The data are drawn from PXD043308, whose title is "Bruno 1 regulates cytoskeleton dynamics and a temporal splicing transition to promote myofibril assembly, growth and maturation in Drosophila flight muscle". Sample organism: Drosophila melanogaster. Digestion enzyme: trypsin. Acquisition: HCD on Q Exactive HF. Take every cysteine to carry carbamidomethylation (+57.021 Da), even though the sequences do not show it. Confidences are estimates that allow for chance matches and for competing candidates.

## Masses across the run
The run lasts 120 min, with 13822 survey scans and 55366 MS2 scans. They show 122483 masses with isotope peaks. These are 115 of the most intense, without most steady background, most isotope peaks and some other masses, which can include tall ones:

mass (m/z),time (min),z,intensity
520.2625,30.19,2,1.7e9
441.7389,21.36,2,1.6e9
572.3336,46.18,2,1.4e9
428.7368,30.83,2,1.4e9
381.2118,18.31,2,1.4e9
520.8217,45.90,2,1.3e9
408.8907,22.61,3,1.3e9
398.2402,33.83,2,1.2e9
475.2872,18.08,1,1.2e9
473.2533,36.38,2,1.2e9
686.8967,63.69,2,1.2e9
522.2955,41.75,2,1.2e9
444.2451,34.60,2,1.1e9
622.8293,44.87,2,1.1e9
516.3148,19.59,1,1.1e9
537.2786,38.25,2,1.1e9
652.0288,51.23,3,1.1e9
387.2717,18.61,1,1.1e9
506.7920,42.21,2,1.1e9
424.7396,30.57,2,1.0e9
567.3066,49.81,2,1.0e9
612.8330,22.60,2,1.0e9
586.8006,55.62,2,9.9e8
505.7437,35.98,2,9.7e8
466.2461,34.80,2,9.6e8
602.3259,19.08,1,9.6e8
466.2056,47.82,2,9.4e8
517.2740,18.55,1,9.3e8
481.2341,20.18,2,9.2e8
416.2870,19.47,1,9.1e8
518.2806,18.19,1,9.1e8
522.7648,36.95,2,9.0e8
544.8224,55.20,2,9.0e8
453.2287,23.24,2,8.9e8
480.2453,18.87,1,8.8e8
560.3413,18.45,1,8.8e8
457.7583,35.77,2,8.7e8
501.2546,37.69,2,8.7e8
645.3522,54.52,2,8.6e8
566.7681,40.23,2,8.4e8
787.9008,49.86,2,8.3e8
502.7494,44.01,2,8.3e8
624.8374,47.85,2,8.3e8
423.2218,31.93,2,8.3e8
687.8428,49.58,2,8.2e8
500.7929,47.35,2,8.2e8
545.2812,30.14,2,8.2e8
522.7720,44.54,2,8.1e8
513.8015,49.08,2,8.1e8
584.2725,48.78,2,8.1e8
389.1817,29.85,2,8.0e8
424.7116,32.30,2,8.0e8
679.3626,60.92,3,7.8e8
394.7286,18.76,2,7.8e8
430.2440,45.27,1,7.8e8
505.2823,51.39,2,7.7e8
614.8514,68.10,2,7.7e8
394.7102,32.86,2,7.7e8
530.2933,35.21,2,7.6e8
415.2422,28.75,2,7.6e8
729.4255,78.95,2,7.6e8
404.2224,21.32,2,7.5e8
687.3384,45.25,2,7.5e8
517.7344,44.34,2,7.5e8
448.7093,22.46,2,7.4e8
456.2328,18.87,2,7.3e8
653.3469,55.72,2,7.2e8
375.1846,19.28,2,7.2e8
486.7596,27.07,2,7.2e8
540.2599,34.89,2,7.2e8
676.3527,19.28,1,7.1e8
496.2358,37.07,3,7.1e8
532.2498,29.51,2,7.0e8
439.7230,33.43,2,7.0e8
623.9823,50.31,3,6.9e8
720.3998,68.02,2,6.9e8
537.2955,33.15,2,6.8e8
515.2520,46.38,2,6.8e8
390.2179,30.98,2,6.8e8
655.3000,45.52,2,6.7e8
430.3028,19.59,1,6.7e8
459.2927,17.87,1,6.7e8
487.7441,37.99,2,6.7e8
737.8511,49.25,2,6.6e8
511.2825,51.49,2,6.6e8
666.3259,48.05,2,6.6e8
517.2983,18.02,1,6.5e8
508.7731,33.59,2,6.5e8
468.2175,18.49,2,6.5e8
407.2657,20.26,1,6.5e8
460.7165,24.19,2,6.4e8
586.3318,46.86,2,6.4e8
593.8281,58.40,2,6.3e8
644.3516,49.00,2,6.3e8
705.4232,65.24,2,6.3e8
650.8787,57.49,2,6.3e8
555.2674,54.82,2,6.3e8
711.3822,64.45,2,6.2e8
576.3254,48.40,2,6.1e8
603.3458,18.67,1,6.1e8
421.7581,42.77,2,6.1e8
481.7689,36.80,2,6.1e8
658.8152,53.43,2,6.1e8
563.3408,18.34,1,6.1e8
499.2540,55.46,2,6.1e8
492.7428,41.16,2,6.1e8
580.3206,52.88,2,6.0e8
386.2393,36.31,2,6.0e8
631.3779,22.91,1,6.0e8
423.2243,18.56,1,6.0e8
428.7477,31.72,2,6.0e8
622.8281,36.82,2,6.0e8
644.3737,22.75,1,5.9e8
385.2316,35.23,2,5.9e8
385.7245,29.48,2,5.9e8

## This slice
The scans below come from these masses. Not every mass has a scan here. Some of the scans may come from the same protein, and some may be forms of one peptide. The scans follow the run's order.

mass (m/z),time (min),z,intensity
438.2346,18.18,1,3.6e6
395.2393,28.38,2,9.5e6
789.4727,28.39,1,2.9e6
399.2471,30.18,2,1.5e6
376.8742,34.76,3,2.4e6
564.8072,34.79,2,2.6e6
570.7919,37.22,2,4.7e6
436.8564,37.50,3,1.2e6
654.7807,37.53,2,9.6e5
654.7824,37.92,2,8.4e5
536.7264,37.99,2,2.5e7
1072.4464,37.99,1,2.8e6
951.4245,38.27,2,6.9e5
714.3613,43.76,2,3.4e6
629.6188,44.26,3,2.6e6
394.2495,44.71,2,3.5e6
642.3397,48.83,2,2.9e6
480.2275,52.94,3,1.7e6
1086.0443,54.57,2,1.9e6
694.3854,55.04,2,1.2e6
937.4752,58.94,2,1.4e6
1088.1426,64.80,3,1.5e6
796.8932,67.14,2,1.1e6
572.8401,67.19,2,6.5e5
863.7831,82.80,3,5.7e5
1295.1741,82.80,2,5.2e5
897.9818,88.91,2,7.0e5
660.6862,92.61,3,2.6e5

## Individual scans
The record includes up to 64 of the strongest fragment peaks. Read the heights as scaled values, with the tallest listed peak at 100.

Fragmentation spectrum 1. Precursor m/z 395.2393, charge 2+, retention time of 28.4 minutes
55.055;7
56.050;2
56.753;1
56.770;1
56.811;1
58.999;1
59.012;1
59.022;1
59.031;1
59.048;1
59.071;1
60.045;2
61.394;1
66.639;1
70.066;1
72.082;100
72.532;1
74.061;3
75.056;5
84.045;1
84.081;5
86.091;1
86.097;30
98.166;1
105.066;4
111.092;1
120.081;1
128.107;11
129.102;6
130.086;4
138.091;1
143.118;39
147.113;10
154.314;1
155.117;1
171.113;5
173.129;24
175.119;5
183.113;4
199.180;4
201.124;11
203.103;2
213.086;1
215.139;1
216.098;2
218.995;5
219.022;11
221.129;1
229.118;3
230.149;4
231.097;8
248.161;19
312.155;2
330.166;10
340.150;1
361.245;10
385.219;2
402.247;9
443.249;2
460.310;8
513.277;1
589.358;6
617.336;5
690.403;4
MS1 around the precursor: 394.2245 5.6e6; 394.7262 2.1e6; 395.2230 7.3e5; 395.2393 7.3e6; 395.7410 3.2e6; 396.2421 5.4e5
Ranked matches: {"VTEVITK": "high"}
From: Large ribosomal subunit protein mL45 (mRpL45, Q9VCX3)
Peak annotations: Imm-V at 72.082; Imm-L/I at 86.097; a2 at 173.129; y2 at 248.161; b2 at 201.124; y3 at 361.245; b3 at 330.166; y1 at 147.113; internal TE at 231.097; y4 at 460.310; y1-H2O at 129.102; y5 at 589.358; Imm-K-NH3 at 84.081; b2-H2O at 183.113; y6 at 690.403; y1-NH3 at 130.086; y2-H2O at 230.149; Imm-T at 74.061; internal EV at 229.118; internal TEVI at 443.249; internal TE-CO at 203.103; b3-H2O at 312.155; Imm-E-H2O at 84.045; internal IT at 215.139; internal TE-H2O at 213.086

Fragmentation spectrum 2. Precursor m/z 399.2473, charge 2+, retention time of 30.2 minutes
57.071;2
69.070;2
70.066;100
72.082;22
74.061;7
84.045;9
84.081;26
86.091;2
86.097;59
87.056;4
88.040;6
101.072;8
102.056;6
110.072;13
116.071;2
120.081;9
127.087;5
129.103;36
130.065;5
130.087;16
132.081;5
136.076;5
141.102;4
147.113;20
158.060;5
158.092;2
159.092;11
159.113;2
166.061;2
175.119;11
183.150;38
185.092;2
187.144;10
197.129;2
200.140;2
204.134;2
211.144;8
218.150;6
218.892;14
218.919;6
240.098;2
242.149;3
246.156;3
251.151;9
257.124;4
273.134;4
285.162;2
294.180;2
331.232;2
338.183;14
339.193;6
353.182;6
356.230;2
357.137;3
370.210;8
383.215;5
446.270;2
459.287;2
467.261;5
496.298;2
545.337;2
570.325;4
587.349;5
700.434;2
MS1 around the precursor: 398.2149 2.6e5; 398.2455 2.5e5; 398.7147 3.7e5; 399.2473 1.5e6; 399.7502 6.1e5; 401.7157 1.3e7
Ranked matches: {"PLQQLAK": "fairly high"}
From: N(Alpha)-acetyltransferase 15/16, isoform A (Naa15-16, Q9VWI2)
Peak annotations: Imm-P at 70.066; Imm-L/I at 86.097; a2 at 183.150; y1-H2O at 129.103; Imm-K-NH3 at 84.081; y1 at 147.113; y1-NH3 at 130.087; Imm-Q-NH3 at 84.045; internal LQQ at 370.210; Imm-Q at 101.072; b2 at 211.144; y2 at 218.150; b4 at 467.261; y5 at 587.349; y5-NH3 at 570.325; internal QQ at 257.124; internal LQ at 242.149; y4 at 459.287; y6 at 700.434; y2-H2O at 200.140; y3 at 331.232; y5(2+) at 294.180

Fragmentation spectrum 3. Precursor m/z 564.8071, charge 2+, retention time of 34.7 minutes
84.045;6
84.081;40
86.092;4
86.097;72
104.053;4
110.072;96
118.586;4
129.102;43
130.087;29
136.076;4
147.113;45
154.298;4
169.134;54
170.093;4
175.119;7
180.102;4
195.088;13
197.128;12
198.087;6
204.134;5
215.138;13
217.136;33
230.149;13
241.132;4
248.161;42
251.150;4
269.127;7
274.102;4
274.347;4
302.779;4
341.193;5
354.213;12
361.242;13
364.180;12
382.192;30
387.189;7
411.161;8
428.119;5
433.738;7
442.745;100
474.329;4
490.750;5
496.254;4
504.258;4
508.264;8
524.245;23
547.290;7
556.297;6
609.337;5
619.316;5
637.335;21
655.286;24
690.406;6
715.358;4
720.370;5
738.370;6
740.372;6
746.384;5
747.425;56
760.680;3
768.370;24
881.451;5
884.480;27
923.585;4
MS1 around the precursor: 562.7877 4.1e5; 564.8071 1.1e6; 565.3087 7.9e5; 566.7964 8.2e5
Ranked matches: {"LMHGSEIITK": "high"}
From: Large ribosomal subunit protein mL45 (mRpL45, Q9VCX3)
Peak annotations: y8(2+) at 442.745; Imm-H at 110.072; Imm-L/I at 86.097; y7 at 747.425; y1 at 147.113; y1-H2O at 129.102; y2 at 248.161; Imm-K-NH3 at 84.081; a2 at 217.136; b3 at 382.192; y1-NH3 at 130.087; y8 at 884.480; b7 at 768.370; b6 at 655.286; internal IT at 215.138; y2-H2O at 230.149; y3 at 361.242; internal HG at 195.088; b3-H2O at 364.180; internal IT-H2O at 197.128; y9(2+) at 508.264; internal HGSE at 411.161; y8-H2O(2+) at 433.738; internal GSEI at 387.189; parent-NH3(2+) at 556.297; Imm-E-H2O at 84.045; y6 at 690.406; a7 at 740.372; b8 at 881.451; internal GSE at 274.102; Imm-M at 104.053; y4 at 474.329

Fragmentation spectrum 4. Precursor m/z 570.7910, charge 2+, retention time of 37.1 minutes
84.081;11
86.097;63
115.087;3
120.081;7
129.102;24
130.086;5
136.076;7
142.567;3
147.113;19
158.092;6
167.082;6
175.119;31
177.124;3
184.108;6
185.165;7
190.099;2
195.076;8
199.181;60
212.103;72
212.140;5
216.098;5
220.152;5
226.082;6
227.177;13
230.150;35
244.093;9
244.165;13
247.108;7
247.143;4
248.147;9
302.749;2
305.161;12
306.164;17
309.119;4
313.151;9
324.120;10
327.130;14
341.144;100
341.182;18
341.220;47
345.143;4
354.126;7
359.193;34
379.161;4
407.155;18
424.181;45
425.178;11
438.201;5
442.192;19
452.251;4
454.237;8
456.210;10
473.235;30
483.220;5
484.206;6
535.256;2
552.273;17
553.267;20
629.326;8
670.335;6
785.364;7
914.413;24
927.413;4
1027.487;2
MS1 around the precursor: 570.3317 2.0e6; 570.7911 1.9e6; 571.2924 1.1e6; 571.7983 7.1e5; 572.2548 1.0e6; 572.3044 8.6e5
Ranked matches: {"LIEDAEEPPK": "high"}
From: Large ribosomal subunit protein mL45 (mRpL45, Q9VCX3)
Peak annotations: Imm-L/I at 86.097; a2 at 199.181; y3 at 341.220; y1-H2O at 129.102; y8 at 914.413; y1 at 147.113; b2 at 227.177; y2 at 244.165; Imm-K-NH3 at 84.081; y7 at 785.364; y6 at 670.335; y1-NH3 at 130.086; y4-H2O at 452.251; y9 at 1027.487

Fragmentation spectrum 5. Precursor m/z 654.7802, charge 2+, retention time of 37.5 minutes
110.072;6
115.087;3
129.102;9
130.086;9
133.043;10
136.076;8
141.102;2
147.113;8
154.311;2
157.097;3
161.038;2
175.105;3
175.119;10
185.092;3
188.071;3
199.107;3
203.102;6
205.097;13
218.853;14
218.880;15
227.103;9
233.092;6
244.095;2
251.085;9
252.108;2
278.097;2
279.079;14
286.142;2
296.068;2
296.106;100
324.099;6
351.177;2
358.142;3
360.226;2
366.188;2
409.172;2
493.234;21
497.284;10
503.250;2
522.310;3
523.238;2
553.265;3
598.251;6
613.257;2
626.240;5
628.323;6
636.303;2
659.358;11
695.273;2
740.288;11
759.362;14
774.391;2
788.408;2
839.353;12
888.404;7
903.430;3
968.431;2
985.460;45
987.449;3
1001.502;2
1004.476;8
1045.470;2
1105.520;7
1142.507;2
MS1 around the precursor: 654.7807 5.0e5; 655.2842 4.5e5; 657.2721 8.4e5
Ranked matches: {"CYPEMMHNVK": "high"}
From: Large ribosomal subunit protein mL45 (mRpL45, Q9VCX3)
Peak annotations: a2 at 296.106; y8 at 985.460; y8(2+) at 493.234; y6 at 759.362; internal PEMMHN at 740.288; a1 at 133.043; y4 at 497.284; y1-NH3 at 130.086; y1-H2O at 129.102; internal PE at 227.103; Imm-Y at 136.076; y1 at 147.113; y7 at 888.404; b2 at 324.099; y5 at 628.323; Imm-H at 110.072; internal PEMMH at 626.240; internal PE-CO at 199.107; internal PEM at 358.142; y8-NH3 at 968.431; y3 at 360.226; internal HN at 252.108; internal HNV at 351.177

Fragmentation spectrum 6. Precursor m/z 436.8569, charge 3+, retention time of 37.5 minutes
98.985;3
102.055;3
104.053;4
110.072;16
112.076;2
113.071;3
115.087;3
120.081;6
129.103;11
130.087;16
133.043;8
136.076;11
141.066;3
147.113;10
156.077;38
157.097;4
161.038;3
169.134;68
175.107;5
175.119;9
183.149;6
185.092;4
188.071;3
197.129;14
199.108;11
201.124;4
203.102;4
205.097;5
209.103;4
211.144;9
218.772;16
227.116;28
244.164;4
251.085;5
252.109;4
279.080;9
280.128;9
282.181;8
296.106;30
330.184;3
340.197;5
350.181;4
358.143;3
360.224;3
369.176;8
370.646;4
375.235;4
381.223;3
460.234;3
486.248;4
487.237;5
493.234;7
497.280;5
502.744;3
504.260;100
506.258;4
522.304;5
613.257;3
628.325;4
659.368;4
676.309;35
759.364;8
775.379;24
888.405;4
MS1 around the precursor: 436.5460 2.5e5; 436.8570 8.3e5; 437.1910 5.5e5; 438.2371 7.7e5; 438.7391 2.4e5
The same neutral mass as scan 5, in a different charge state and at about the same time. Recurring here: scan 5's y1, y3, y4, y5, y6, y7 and y8(2+).
Ranked matches: {"CYPEMMHNVK": "high"}
From: Large ribosomal subunit protein mL45 (mRpL45, Q9VCX3)
Peak annotations: a2 at 296.106; y1-NH3 at 130.087; Imm-H at 110.072; Imm-Y at 136.076; y1-H2O at 129.103; y1 at 147.113; a1 at 133.043; y6 at 759.364; y8(2+) at 493.234; y4 at 497.280; y5 at 628.325; y7 at 888.405; Imm-M at 104.053; Imm-E at 102.055; y3 at 360.224

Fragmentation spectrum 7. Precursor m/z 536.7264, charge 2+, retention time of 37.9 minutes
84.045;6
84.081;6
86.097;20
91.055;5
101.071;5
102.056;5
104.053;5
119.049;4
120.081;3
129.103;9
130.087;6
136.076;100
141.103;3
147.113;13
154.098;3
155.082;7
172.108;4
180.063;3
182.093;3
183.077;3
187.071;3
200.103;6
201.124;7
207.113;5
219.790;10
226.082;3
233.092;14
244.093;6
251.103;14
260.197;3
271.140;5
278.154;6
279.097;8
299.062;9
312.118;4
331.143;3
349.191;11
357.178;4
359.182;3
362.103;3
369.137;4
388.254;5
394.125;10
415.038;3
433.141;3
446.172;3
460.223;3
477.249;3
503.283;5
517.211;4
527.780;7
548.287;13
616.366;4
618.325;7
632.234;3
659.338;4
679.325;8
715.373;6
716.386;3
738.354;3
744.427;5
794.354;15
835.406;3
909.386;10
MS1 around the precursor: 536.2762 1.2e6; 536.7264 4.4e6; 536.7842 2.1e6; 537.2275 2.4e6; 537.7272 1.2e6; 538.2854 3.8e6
Ranked matches: {"YDDMAQAMK": "high"}
From: 14-3-3 protein zeta (14-3-3zeta, P29310)
Peak annotations: Imm-Y at 136.076; y7 at 794.354; a2 at 251.103; y5 at 548.287; y1 at 147.113; y3 at 349.191; b3 at 394.125; y8 at 909.386; y1-H2O at 129.103; b2 at 279.097; y6 at 679.325; Imm-Q-NH3 at 84.045; y2 at 278.154; y1-NH3 at 130.087; Imm-K-NH3 at 84.081; Imm-Q at 101.071; internal AQA at 271.140; Imm-M at 104.053; internal DMAQ at 446.172; y4 at 477.249; internal MAQ at 331.143; internal DDMA at 433.141; y4-NH3 at 460.223; internal DDM at 362.103
Probably mixed in: QAEGAIDGALK (2+), giving b2 at 200.103; y2 at 260.197; y4 at 388.254; y5 at 503.283; y6 at 616.366; y8 at 744.427

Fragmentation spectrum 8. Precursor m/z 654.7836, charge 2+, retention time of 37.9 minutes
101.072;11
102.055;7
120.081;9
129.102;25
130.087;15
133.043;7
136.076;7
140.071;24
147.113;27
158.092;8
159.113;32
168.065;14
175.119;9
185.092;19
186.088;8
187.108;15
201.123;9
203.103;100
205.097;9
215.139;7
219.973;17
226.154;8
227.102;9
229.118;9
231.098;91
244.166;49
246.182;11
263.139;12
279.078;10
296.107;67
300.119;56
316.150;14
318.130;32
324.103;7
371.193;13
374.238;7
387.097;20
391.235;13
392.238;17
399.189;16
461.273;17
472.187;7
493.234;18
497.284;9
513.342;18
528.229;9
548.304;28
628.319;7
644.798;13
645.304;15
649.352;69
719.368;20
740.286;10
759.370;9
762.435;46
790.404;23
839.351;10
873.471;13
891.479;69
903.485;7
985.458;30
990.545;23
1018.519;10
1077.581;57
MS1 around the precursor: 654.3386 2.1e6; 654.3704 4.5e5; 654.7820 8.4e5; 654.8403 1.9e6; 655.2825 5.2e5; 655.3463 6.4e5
Same neutral mass as scan 6, at another charge and at about the same time. The peaks in common include that scan's y1, y4, y5, y6 and y8(2+).
Ranked matches: {"CYPEMMHNVK": "high"}
From: Large ribosomal subunit protein mL45 (mRpL45, Q9VCX3)
Peak annotations: a2 at 296.107; y8 at 985.458; y1 at 147.113; y1-H2O at 129.102; y8(2+) at 493.234; y1-NH3 at 130.087; y2 at 246.182; y6 at 759.370; y4 at 497.284; a1 at 133.043; b2 at 324.103; y5 at 628.319; Imm-E at 102.055; Imm-Y at 136.076
Probably mixed in: TESVEITSSQVK (2+), giving b2 at 231.098; b3 at 318.130; y3 at 374.238; y4 at 461.273; y5 at 548.304; y6 at 649.352; y7 at 762.435; y8 at 891.479; y9 at 990.545; y10 at 1077.581

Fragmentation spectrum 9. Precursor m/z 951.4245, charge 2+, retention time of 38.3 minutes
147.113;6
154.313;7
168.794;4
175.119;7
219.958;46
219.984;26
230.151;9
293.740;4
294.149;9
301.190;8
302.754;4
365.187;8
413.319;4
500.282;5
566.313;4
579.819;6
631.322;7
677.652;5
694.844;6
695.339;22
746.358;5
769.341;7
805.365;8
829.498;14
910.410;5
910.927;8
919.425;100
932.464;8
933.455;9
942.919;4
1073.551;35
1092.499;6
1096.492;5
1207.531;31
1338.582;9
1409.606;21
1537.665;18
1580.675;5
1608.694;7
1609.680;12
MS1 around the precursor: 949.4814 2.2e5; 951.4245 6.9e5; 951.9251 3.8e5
Ranked matches: {"LAEQSERYDDMAQAM(ox)K": "fairly high"}
From: 14-3-3 protein zeta (14-3-3zeta, P29310)
Peak annotations: parent-CH4SO(2+) at 919.425; b10 at 1207.531; b12 at 1409.606; b13 at 1537.665; y2-CH4SO at 230.151; y2 at 294.149; b11 at 1338.582; y3 at 365.187; y3-CH4SO at 301.190; b14 at 1608.694; y6-CH4SO at 631.322; b13(2+) at 769.341; y1 at 147.113; b9 at 1092.499; y7-CH4SO at 746.358; y5-CH4SO at 500.282; parent-NH3(2+) at 942.919

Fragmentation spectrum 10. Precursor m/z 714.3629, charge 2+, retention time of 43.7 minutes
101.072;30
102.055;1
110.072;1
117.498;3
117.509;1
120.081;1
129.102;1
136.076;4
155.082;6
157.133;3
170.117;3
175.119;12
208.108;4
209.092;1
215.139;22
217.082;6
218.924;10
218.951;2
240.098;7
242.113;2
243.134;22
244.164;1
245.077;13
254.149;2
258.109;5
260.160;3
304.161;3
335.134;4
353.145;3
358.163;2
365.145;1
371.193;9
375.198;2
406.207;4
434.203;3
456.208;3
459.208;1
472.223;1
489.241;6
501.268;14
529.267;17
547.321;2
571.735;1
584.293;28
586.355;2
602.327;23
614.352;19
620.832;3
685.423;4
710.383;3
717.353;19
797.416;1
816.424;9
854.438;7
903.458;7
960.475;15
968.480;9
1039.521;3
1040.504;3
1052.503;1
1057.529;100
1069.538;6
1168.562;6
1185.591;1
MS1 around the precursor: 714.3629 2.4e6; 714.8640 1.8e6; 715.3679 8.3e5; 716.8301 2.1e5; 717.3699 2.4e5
Ranked matches: {"LEQPGSVDLNAER": "high"}
From: Laminin subunit alpha (LanA, Q00174)
Peak annotations: y10 at 1057.529; Imm-Q at 101.072; y11-H2O(2+) at 584.293; y5 at 602.327; a2 at 215.139; b2 at 243.134; y6 at 717.353; y10(2+) at 529.267; y9 at 960.475; y1 at 175.119; b3 at 371.193; y7 at 816.424; internal EQ-H2O at 240.098; y8 at 903.458; internal PG at 155.082; y11-NH3 at 1168.562; y4 at 489.241; internal EQ at 258.109; y10-H2O at 1039.521; y2 at 304.161; internal PGSVD at 456.208; y10-NH3 at 1040.504; y3 at 375.198; internal PGS at 242.113; y11 at 1185.591; Imm-E at 102.055

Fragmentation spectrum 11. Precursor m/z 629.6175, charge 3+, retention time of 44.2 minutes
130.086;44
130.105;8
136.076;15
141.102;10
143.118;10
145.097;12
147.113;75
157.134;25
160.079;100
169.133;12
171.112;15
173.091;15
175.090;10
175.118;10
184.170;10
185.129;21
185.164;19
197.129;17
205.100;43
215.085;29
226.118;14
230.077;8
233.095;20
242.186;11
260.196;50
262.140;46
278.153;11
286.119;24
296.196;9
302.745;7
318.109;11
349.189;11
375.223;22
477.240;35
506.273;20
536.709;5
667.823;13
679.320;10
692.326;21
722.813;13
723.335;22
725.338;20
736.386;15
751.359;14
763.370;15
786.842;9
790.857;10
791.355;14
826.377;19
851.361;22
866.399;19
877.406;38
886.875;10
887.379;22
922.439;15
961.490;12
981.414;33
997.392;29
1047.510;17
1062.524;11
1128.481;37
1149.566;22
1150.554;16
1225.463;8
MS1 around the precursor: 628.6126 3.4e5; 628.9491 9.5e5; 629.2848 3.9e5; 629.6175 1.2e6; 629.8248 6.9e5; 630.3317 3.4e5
Ranked matches: {"LAEQSERYDDMAQAMK picked at isotope +1": "high"}
From: 14-3-3 protein zeta (14-3-3zeta, P29310)
Peak annotations: y1 at 147.113; y1-NH3 at 130.086; a2 at 157.134; y14(2+) at 851.361; y15(2+) M+1 at 887.379; b2 at 185.129; Imm-Y at 136.076; y12(2+) at 722.813; y2 at 278.153; y3 at 349.189; internal DMA at 318.109; y15(2+) at 886.875; y6 at 679.320; y13(2+) at 786.842

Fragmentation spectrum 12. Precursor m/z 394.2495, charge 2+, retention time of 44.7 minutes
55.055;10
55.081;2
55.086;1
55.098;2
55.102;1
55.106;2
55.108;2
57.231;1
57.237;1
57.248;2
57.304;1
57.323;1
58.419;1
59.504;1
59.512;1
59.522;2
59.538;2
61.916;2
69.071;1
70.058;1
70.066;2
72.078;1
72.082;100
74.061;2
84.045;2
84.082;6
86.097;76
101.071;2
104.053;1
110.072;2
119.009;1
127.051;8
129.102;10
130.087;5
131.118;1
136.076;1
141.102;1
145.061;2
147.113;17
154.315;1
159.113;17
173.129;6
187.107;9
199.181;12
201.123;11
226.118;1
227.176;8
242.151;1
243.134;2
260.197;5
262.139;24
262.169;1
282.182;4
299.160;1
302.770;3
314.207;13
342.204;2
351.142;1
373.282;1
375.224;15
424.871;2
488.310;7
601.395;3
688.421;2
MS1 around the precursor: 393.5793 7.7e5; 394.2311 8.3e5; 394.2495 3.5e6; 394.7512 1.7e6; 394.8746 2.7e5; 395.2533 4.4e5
Ranked matches: {"VSLLIDK": "high"}
From: Laminin subunit alpha (LanA, Q00174)
Peak annotations: Imm-V at 72.082; Imm-L/I at 86.097; y2 at 262.139; y1 at 147.113; a2 at 159.113; y3 at 375.224; internal SLL at 314.207; internal LL-CO at 199.181; internal SL at 201.123; y1-H2O at 129.102; b2 at 187.107; internal LL at 227.176; y4 at 488.310; internal SL-CO at 173.129; Imm-K-NH3 at 84.082; y1-NH3 at 130.087; b3-H2O at 282.182; y5 at 601.395; internal LID at 342.204; y6 at 688.421

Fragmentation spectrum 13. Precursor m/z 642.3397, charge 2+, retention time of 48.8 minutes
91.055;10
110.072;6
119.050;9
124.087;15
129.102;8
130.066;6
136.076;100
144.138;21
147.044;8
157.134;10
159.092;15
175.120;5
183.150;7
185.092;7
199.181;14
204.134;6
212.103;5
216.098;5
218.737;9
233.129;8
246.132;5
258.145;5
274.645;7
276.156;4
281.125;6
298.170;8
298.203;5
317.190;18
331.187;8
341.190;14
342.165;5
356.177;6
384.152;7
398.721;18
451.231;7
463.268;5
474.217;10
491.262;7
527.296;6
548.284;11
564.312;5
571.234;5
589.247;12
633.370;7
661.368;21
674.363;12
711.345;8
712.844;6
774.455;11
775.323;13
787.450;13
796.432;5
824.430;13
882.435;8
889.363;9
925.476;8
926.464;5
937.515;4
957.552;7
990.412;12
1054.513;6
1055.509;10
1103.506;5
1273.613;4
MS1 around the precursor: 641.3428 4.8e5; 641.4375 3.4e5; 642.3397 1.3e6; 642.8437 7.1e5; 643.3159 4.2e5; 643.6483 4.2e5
Ranked matches: {"DPNGLLFSVHGK": "fairly high"}
From: Laminin subunit alpha (LanA, Q00174)
Peak annotations: y3 at 341.190; y7 at 787.450; y6 at 674.363; b9-H2O at 925.476; y1-H2O at 129.102; b4 at 384.152; y9 at 957.552; a2 at 185.092; Imm-H at 110.072; y2 at 204.134; y5 at 527.296; b9-NH3 at 926.464

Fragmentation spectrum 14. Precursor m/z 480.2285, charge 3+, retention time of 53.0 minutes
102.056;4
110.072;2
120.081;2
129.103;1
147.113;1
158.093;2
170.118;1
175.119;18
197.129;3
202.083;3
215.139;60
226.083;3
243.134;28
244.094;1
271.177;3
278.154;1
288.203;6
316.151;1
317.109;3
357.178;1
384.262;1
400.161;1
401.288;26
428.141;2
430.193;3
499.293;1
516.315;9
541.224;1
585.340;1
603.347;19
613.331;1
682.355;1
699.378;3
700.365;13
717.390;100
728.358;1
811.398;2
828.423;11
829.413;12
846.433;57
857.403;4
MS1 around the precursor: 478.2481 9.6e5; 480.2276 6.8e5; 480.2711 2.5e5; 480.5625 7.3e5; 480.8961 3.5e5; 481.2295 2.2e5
Ranked matches: {"IFDHFDVGTEMK": "low"}
From: Laminin subunit alpha (LanA, Q00174), if the peptide is right
Peak annotations: Imm-E at 102.056; Imm-F at 120.081; Imm-H at 110.072; y2 at 278.154; y1-H2O at 129.103; y1 at 147.113

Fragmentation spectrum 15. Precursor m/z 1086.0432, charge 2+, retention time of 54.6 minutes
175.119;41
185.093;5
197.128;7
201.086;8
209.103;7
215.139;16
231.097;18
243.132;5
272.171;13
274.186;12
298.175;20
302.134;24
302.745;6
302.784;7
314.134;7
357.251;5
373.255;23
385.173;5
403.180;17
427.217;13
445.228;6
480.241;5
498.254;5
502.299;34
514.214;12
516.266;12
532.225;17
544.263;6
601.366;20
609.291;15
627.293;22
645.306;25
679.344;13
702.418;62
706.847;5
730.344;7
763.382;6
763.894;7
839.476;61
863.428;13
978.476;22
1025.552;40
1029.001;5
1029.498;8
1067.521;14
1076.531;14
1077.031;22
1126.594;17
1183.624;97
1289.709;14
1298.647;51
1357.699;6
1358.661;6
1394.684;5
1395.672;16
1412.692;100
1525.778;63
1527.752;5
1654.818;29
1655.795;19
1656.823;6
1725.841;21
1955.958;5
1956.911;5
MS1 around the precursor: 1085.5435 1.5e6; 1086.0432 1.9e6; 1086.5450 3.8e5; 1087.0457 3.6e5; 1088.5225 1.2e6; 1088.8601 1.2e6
Ranked matches: {"ITTEAELNDGTWHTVEVVR picked at isotope +1": "high"}
From: Laminin subunit alpha (LanA, Q00174)
Peak annotations: y12 at 1412.692; y10 at 1183.624; y13 at 1525.778; y6 at 702.418; y7 at 839.476; y11 at 1298.647; y1 at 175.119; y8 at 1025.552; y4 at 502.299; y14 at 1654.818; b6 at 645.306; internal TEA at 302.134; y3 at 373.255; b6-H2O at 627.293; y17(2+) at 978.476; parent-NH3(2+) at 1077.031; y15 at 1725.841; y5 at 601.366; b3-H2O at 298.175; internal TE at 231.097; y9 at 1126.594; internal TTEA at 403.180; y12-NH3 at 1395.672; b2 at 215.139; parent-H2O(2+) at 1076.531; b4-H2O at 427.217; y15(2+) at 863.428; b5 at 516.266; y2 at 274.186; internal EA at 201.086; y18(2+) M+1 at 1029.498; b2-H2O at 197.128; y13(2+) at 763.382; b4 at 445.228; b5-H2O at 498.254; y18(2+) at 1029.001; y12(2+) at 706.847; y17 at 1955.958; internal EL at 243.132; y12-H2O at 1394.684

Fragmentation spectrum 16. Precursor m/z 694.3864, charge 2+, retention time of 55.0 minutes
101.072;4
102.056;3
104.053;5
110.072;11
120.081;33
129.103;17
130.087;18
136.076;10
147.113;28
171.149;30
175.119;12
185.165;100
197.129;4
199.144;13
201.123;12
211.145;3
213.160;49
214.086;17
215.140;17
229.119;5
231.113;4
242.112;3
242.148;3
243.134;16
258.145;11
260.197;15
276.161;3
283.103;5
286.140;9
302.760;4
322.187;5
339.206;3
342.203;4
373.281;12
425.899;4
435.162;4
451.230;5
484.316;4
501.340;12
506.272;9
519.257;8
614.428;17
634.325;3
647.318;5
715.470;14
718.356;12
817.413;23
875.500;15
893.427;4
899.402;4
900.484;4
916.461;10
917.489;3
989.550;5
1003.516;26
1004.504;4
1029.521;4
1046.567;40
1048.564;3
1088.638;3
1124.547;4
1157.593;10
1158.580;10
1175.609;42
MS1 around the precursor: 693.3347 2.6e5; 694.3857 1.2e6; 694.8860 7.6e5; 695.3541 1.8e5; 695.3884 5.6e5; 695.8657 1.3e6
Ranked matches: {"VLEGNCTLQLLK": "high"}
From: threonine--tRNA ligase (ThrRS, Q9VKB0)
Peak annotations: a2 at 185.165; b2 at 213.160; y10 at 1175.609; y9 at 1046.567; y1 at 147.113; y1-NH3 at 130.087; internal TL at 215.140; y5 at 614.428; y1-H2O at 129.103; internal LE at 243.134; y2 at 260.197; y7 at 875.500; y6 at 715.470; y4 at 501.340; y3 at 373.281; y10-NH3 at 1158.580; y10-H2O at 1157.593; y8 at 989.550; Imm-Q at 101.072; internal TL-H2O at 197.129; y4-NH3 at 484.316; b3 at 342.203; internal LQ at 242.148; Imm-E at 102.056

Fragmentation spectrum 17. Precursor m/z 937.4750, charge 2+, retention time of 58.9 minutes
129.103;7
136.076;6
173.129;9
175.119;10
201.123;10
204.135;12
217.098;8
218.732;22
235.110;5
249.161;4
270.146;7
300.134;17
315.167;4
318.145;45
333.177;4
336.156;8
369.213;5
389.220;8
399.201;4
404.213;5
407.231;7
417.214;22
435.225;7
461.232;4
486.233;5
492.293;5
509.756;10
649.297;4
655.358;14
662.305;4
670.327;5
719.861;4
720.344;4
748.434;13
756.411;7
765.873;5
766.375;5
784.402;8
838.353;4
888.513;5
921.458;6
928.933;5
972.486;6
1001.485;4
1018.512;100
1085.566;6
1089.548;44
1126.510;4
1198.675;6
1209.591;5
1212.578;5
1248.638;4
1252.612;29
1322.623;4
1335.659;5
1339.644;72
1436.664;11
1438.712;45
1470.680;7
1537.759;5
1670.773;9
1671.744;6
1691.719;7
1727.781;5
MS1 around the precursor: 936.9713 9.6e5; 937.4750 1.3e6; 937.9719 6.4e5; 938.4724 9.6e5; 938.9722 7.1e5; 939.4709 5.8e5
Ranked matches: {"FSTVVSYAPHEYGFLR picked at isotope +1": "high"}
From: Laminin subunit alpha (LanA, Q00174)
Peak annotations: y8 at 1018.512; y11 at 1339.644; b3-H2O at 318.145; y12 at 1438.712; b10 at 1089.548; y10 at 1252.612; b4-H2O at 417.214; y5 at 655.358; y1 at 175.119; y8(2+) at 509.756; internal TV at 201.123; internal TV-CO at 173.129; b2-H2O at 217.098; b3 at 336.156; b4 at 435.225; a4 at 407.231; Imm-Y at 136.076; y7 at 921.458; b7-H2O at 766.375; y11(2+) at 670.327; y4 at 492.293; b2 at 235.110; y11-NH3 at 1322.623; y12(2+) at 719.861; y8-NH3 at 1001.485

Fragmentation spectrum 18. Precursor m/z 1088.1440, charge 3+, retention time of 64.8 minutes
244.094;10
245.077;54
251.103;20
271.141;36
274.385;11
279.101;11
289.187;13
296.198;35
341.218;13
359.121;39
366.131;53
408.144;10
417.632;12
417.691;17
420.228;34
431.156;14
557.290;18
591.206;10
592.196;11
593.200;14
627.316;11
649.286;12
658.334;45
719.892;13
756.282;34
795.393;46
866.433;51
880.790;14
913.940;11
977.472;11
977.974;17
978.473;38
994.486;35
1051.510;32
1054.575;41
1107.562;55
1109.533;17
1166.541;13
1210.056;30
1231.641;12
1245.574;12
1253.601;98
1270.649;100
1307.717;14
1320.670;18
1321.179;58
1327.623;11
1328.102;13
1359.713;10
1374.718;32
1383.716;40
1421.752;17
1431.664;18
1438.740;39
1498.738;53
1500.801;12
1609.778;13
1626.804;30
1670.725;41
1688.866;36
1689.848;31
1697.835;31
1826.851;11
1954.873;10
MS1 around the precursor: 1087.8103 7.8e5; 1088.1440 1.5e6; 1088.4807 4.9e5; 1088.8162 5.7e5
Ranked matches: {"SYDENFSSDDFGAEAQDIYIQAHTHMAAK picked at isotope +1": "high"}
From: Large ribosomal subunit protein mL45 (mRpL45, Q9VCX3)
Peak annotations: y11 at 1270.649; y11-NH3 at 1253.601; y10 at 1107.562; internal DE at 245.077; y13 at 1498.738; b3 at 366.131; y8 at 866.433; y7 at 795.393; y6 at 658.334; y12 at 1383.716; internal DEN at 359.121; y18(2+) M+1 at 978.473; y9 at 994.486; y4 at 420.228; b6 at 756.282; y19(2+) at 1051.510; y15 at 1697.835; y22(2+) at 1210.056; y14 at 1626.804; b2 at 251.103; y5 at 557.290; y18(2+) at 977.974; b5-NH3 M+1 at 593.200; y3 at 289.187; y14-NH3 at 1609.778; y21(2+) at 1166.541; y11-NH3(2+) at 627.316; y16(2+) at 913.940; y9-NH3 at 977.472; b5-NH3 at 592.196; b5-H2O at 591.206; internal EN at 244.094

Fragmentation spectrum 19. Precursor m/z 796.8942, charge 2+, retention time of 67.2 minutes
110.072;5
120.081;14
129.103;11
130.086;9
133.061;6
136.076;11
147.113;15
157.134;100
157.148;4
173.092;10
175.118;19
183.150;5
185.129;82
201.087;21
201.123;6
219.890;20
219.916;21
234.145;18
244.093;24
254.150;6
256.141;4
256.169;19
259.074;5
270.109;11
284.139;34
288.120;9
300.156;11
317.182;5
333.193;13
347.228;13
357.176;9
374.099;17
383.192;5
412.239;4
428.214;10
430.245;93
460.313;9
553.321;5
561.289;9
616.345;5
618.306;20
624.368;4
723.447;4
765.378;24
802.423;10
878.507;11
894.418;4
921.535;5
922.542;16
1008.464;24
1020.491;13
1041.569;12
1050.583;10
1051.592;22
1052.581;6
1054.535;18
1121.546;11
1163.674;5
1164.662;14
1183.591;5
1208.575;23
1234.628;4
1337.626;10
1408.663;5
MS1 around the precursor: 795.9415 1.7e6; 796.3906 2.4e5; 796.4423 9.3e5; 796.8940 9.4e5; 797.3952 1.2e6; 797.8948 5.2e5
Ranked matches: {"ALAESLNEFGMPWK": "high"}
From: threonine--tRNA ligase (ThrRS, Q9VKB0)
Peak annotations: a2 at 157.134; y3 at 430.245; b2 at 185.129; internal PW at 284.139; y6 at 765.378; y8 at 1008.464; internal NE at 244.093; y10 at 1208.575; internal AE at 201.087; y5 at 618.306; b3 at 256.169; y1 at 147.113; Imm-F at 120.081; y2 at 333.193; y9 at 1121.546; y1-H2O at 129.103; internal AES-H2O at 270.109; internal AE-CO at 173.092; y11 at 1337.626; internal AES at 288.120; internal LNE at 357.176; y1-NH3 at 130.086; y4 at 561.289; internal SL at 201.123; y12 at 1408.663; y7 at 894.418
Probably mixed in: ALDQLEAQVYILSK (2+), giving y2 at 234.145; b3 at 300.156; y3 at 347.228; b4 at 428.214; y4 at 460.313; y9 at 1050.583; y10 at 1163.674

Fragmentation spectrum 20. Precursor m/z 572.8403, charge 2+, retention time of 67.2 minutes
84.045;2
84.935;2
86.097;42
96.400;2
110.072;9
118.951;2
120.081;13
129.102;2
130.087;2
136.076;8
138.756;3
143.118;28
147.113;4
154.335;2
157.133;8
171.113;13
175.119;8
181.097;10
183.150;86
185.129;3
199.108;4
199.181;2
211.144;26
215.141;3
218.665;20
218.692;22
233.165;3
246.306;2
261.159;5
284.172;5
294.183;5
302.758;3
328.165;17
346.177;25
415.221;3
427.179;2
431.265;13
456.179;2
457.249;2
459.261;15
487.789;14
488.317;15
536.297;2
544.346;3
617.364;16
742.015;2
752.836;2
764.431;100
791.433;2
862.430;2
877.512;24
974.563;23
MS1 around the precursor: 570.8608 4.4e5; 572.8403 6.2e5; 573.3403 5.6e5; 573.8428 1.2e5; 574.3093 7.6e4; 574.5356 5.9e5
Ranked matches: {"AVPIFESLIR": "high"}
From: N(Alpha)-acetyltransferase 15/16, isoform A (Naa15-16, Q9VWI2)
Peak annotations: y6 at 764.431; internal PI-CO at 183.150; Imm-L/I at 86.097; a2 at 143.118; internal PI at 211.144; y7 at 877.512; y8 at 974.563; y5 at 617.364; y4 at 488.317; y8(2+) at 487.789; b2 at 171.113; Imm-F at 120.081; y1 at 175.119; internal IF at 261.159; internal IF-CO at 233.165; Imm-E-H2O at 84.045

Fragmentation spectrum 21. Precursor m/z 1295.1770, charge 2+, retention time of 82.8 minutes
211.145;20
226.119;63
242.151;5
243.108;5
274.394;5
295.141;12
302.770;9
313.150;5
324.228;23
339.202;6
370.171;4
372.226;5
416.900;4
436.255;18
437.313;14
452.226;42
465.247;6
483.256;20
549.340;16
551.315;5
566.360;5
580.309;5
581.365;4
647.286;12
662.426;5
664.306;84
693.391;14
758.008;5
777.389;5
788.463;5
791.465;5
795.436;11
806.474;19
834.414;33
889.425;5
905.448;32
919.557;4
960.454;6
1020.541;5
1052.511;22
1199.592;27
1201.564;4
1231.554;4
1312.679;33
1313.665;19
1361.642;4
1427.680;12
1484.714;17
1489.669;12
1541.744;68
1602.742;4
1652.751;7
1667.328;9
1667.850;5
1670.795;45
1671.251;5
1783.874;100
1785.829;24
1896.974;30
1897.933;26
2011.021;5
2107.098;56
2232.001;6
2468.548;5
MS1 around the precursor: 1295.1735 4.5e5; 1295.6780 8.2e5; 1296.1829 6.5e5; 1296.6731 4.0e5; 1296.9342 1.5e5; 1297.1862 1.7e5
Ranked matches: {"LGSPQPLILEGGDIFFAGLPDNYR": "high"}
From: Laminin subunit alpha (LanA, Q00174)
Peak annotations: y16 at 1783.874; y5 at 664.306; y14 at 1541.744; internal PQ at 226.119; y19 at 2107.098; y15 at 1670.795; y3 at 452.226; y11 at 1312.679; y7 at 834.414; y8 at 905.448; y17 at 1896.974; y10 at 1199.592; internal PLI at 324.228; y9 at 1052.511; internal PL at 211.145; b5 at 483.256; b8 at 806.474; internal PQPL at 436.255; y13 at 1484.714; internal PQPLI at 549.340; b7 at 693.391; internal PLIL at 437.313; internal SPQ-H2O at 295.141; y5-NH3 at 647.286; y12 at 1427.680; y15-H2O at 1652.751; internal QPL at 339.202; b5-H2O at 465.247; b16-NH3 at 1667.850; internal PQPLIL at 662.426; b8-H2O at 788.463; y6 at 777.389; internal SPQ at 313.150; internal PLILE at 566.360; b6 at 580.309; internal AGL at 242.151; b9 at 919.557; internal GSPQ at 370.171

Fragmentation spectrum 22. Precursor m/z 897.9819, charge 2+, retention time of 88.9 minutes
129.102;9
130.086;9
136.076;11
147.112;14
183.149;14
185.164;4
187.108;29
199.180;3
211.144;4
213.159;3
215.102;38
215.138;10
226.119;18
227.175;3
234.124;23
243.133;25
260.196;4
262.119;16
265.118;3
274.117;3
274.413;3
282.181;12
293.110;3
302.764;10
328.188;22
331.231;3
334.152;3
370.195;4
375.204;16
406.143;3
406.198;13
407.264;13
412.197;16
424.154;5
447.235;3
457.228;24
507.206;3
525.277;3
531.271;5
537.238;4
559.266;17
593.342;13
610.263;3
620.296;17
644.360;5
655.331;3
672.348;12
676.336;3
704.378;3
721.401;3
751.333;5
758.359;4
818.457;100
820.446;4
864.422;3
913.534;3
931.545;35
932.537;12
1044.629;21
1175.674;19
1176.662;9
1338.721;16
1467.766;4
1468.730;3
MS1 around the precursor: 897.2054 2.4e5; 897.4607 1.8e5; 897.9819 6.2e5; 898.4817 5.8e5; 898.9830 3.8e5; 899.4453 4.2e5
Ranked matches: {"DVIEYMILPQWFLK": "high"}
From: valine--tRNA ligase (ValRS-m, Q9VSR7)
Peak annotations: y6 at 818.457; b2 at 215.102; y7 at 931.545; a2 at 187.108; internal IE at 243.133; b4 at 457.228; b3 at 328.188; y8 at 1044.629; y9 at 1175.674; internal PQ at 226.119; b5 at 620.296; internal PQWF at 559.266; internal PQW at 412.197; y10 at 1338.721; internal LP-CO at 183.149; y1 at 147.112; y4 at 593.342; y3 at 407.264; internal IEY at 406.198; internal PQWFL at 672.348; Imm-Y at 136.076; internal IE-CO at 215.138; y1-NH3 at 130.086; y1-H2O at 129.102; internal EYM at 424.154; b6 at 751.333; internal IEYM at 537.238; y11 at 1467.766; internal VI-CO at 185.164; y2 at 260.196; internal LP at 211.144; internal IL at 227.175; b7 at 864.422; y5 at 721.401; internal EY at 293.110; internal EYM-H2O at 406.143; internal WF at 334.152; y5-NH3 at 704.378; internal EY-CO at 265.118; internal IL-CO at 199.180; internal VI at 213.159

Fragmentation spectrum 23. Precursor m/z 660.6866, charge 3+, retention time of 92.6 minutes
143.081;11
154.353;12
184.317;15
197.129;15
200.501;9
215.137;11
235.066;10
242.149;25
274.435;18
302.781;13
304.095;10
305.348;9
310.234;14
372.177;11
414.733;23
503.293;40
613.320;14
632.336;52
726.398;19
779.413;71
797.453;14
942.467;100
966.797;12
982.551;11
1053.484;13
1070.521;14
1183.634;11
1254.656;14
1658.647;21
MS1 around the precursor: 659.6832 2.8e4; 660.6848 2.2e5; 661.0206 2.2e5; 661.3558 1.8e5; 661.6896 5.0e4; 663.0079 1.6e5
Ranked matches: {"AAVIEELALQYFENLTR": "high"}
From: N(Alpha)-acetyltransferase 15/16, isoform A (Naa15-16, Q9VWI2)
Peak annotations: y7 at 942.467; y6 at 779.413; y5 at 632.336; y4 at 503.293; b3 at 242.149; b7 at 726.398; internal LT-H2O at 197.129; y8 at 1070.521; b6 at 613.320; y10 at 1254.656; b8 at 797.453; y8-NH3 at 1053.484; internal IEE at 372.177; b2 at 143.081; y9 at 1183.634; internal LT at 215.137

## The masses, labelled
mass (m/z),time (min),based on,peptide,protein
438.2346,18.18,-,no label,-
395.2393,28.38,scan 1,VTEVITK,mRpL45
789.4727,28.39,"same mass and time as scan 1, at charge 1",VTEVITK,mRpL45
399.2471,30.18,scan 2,PLQQLAK,Naa15-16
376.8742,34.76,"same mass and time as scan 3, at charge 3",LMHGSEIITK,mRpL45
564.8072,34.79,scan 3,LMHGSEIITK,mRpL45
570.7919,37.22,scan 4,LIEDAEEPPK,mRpL45
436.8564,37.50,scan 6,CYPEMMHNVK,mRpL45
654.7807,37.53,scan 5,CYPEMMHNVK,mRpL45
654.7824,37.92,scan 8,CYPEMMHNVK,mRpL45
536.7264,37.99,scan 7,YDDMAQAMK,14-3-3zeta
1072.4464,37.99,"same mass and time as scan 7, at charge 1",YDDMAQAMK,14-3-3zeta
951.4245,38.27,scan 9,LAEQSERYDDMAQAM(ox)K,14-3-3zeta
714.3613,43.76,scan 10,LEQPGSVDLNAER,LanA
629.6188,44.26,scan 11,LAEQSERYDDMAQAMK picked at isotope +1,14-3-3zeta
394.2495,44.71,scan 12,VSLLIDK,LanA
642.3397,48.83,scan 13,DPNGLLFSVHGK,LanA
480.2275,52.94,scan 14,IFDHFDVGTEMK (uncertain),"LanA, if the peptide is right"
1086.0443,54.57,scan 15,ITTEAELNDGTWHTVEVVR picked at isotope +1,LanA
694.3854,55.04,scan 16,VLEGNCTLQLLK,ThrRS
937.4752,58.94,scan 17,FSTVVSYAPHEYGFLR picked at isotope +1,LanA
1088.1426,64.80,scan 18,SYDENFSSDDFGAEAQDIYIQAHTHMAAK picked at isotope +1,mRpL45
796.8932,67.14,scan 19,ALAESLNEFGMPWK,ThrRS
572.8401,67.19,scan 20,AVPIFESLIR,Naa15-16
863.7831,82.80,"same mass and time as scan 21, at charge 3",LGSPQPLILEGGDIFFAGLPDNYR,LanA
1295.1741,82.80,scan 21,LGSPQPLILEGGDIFFAGLPDNYR,LanA
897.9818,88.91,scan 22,DVIEYMILPQWFLK,ValRS-m
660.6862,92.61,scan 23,AAVIEELALQYFENLTR,Naa15-16

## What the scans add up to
- Scans 1, 3, 4, 5, 6, 8 and 18: 5 peptides of Large ribosomal subunit protein mL45 (mRpL45, Q9VCX3). These scans cover residues 158-186, 199-208, 230-236, 262-271 and 313-322 of its 361 residues.
- Scans 2, 20 and 23: 3 peptides of N(Alpha)-acetyltransferase 15/16, isoform A (Naa15-16, Q9VWI2). These scans cover residues 243-252, 339-355 and 668-674 of its 890 residues.
- Scans 7, 9 and 11: 2 peptides of 14-3-3 protein zeta (14-3-3zeta, P29310). These scans cover residues 15-30 of its 248 residues.
- Scans 10, 12, 13, 15, 17 and 21: 6 peptides of Laminin subunit alpha (LanA, Q00174). These scans cover residues 3052-3067, 3158-3181, 3423-3441, 3446-3465 and 3567-3578 of its 3712 residues. Scan 14 may belong here too.
- Scans 16 and 19: 2 peptides of threonine--tRNA ligase (ThrRS, Q9VKB0). These scans cover residues 158-169 and 544-557 of its 747 residues.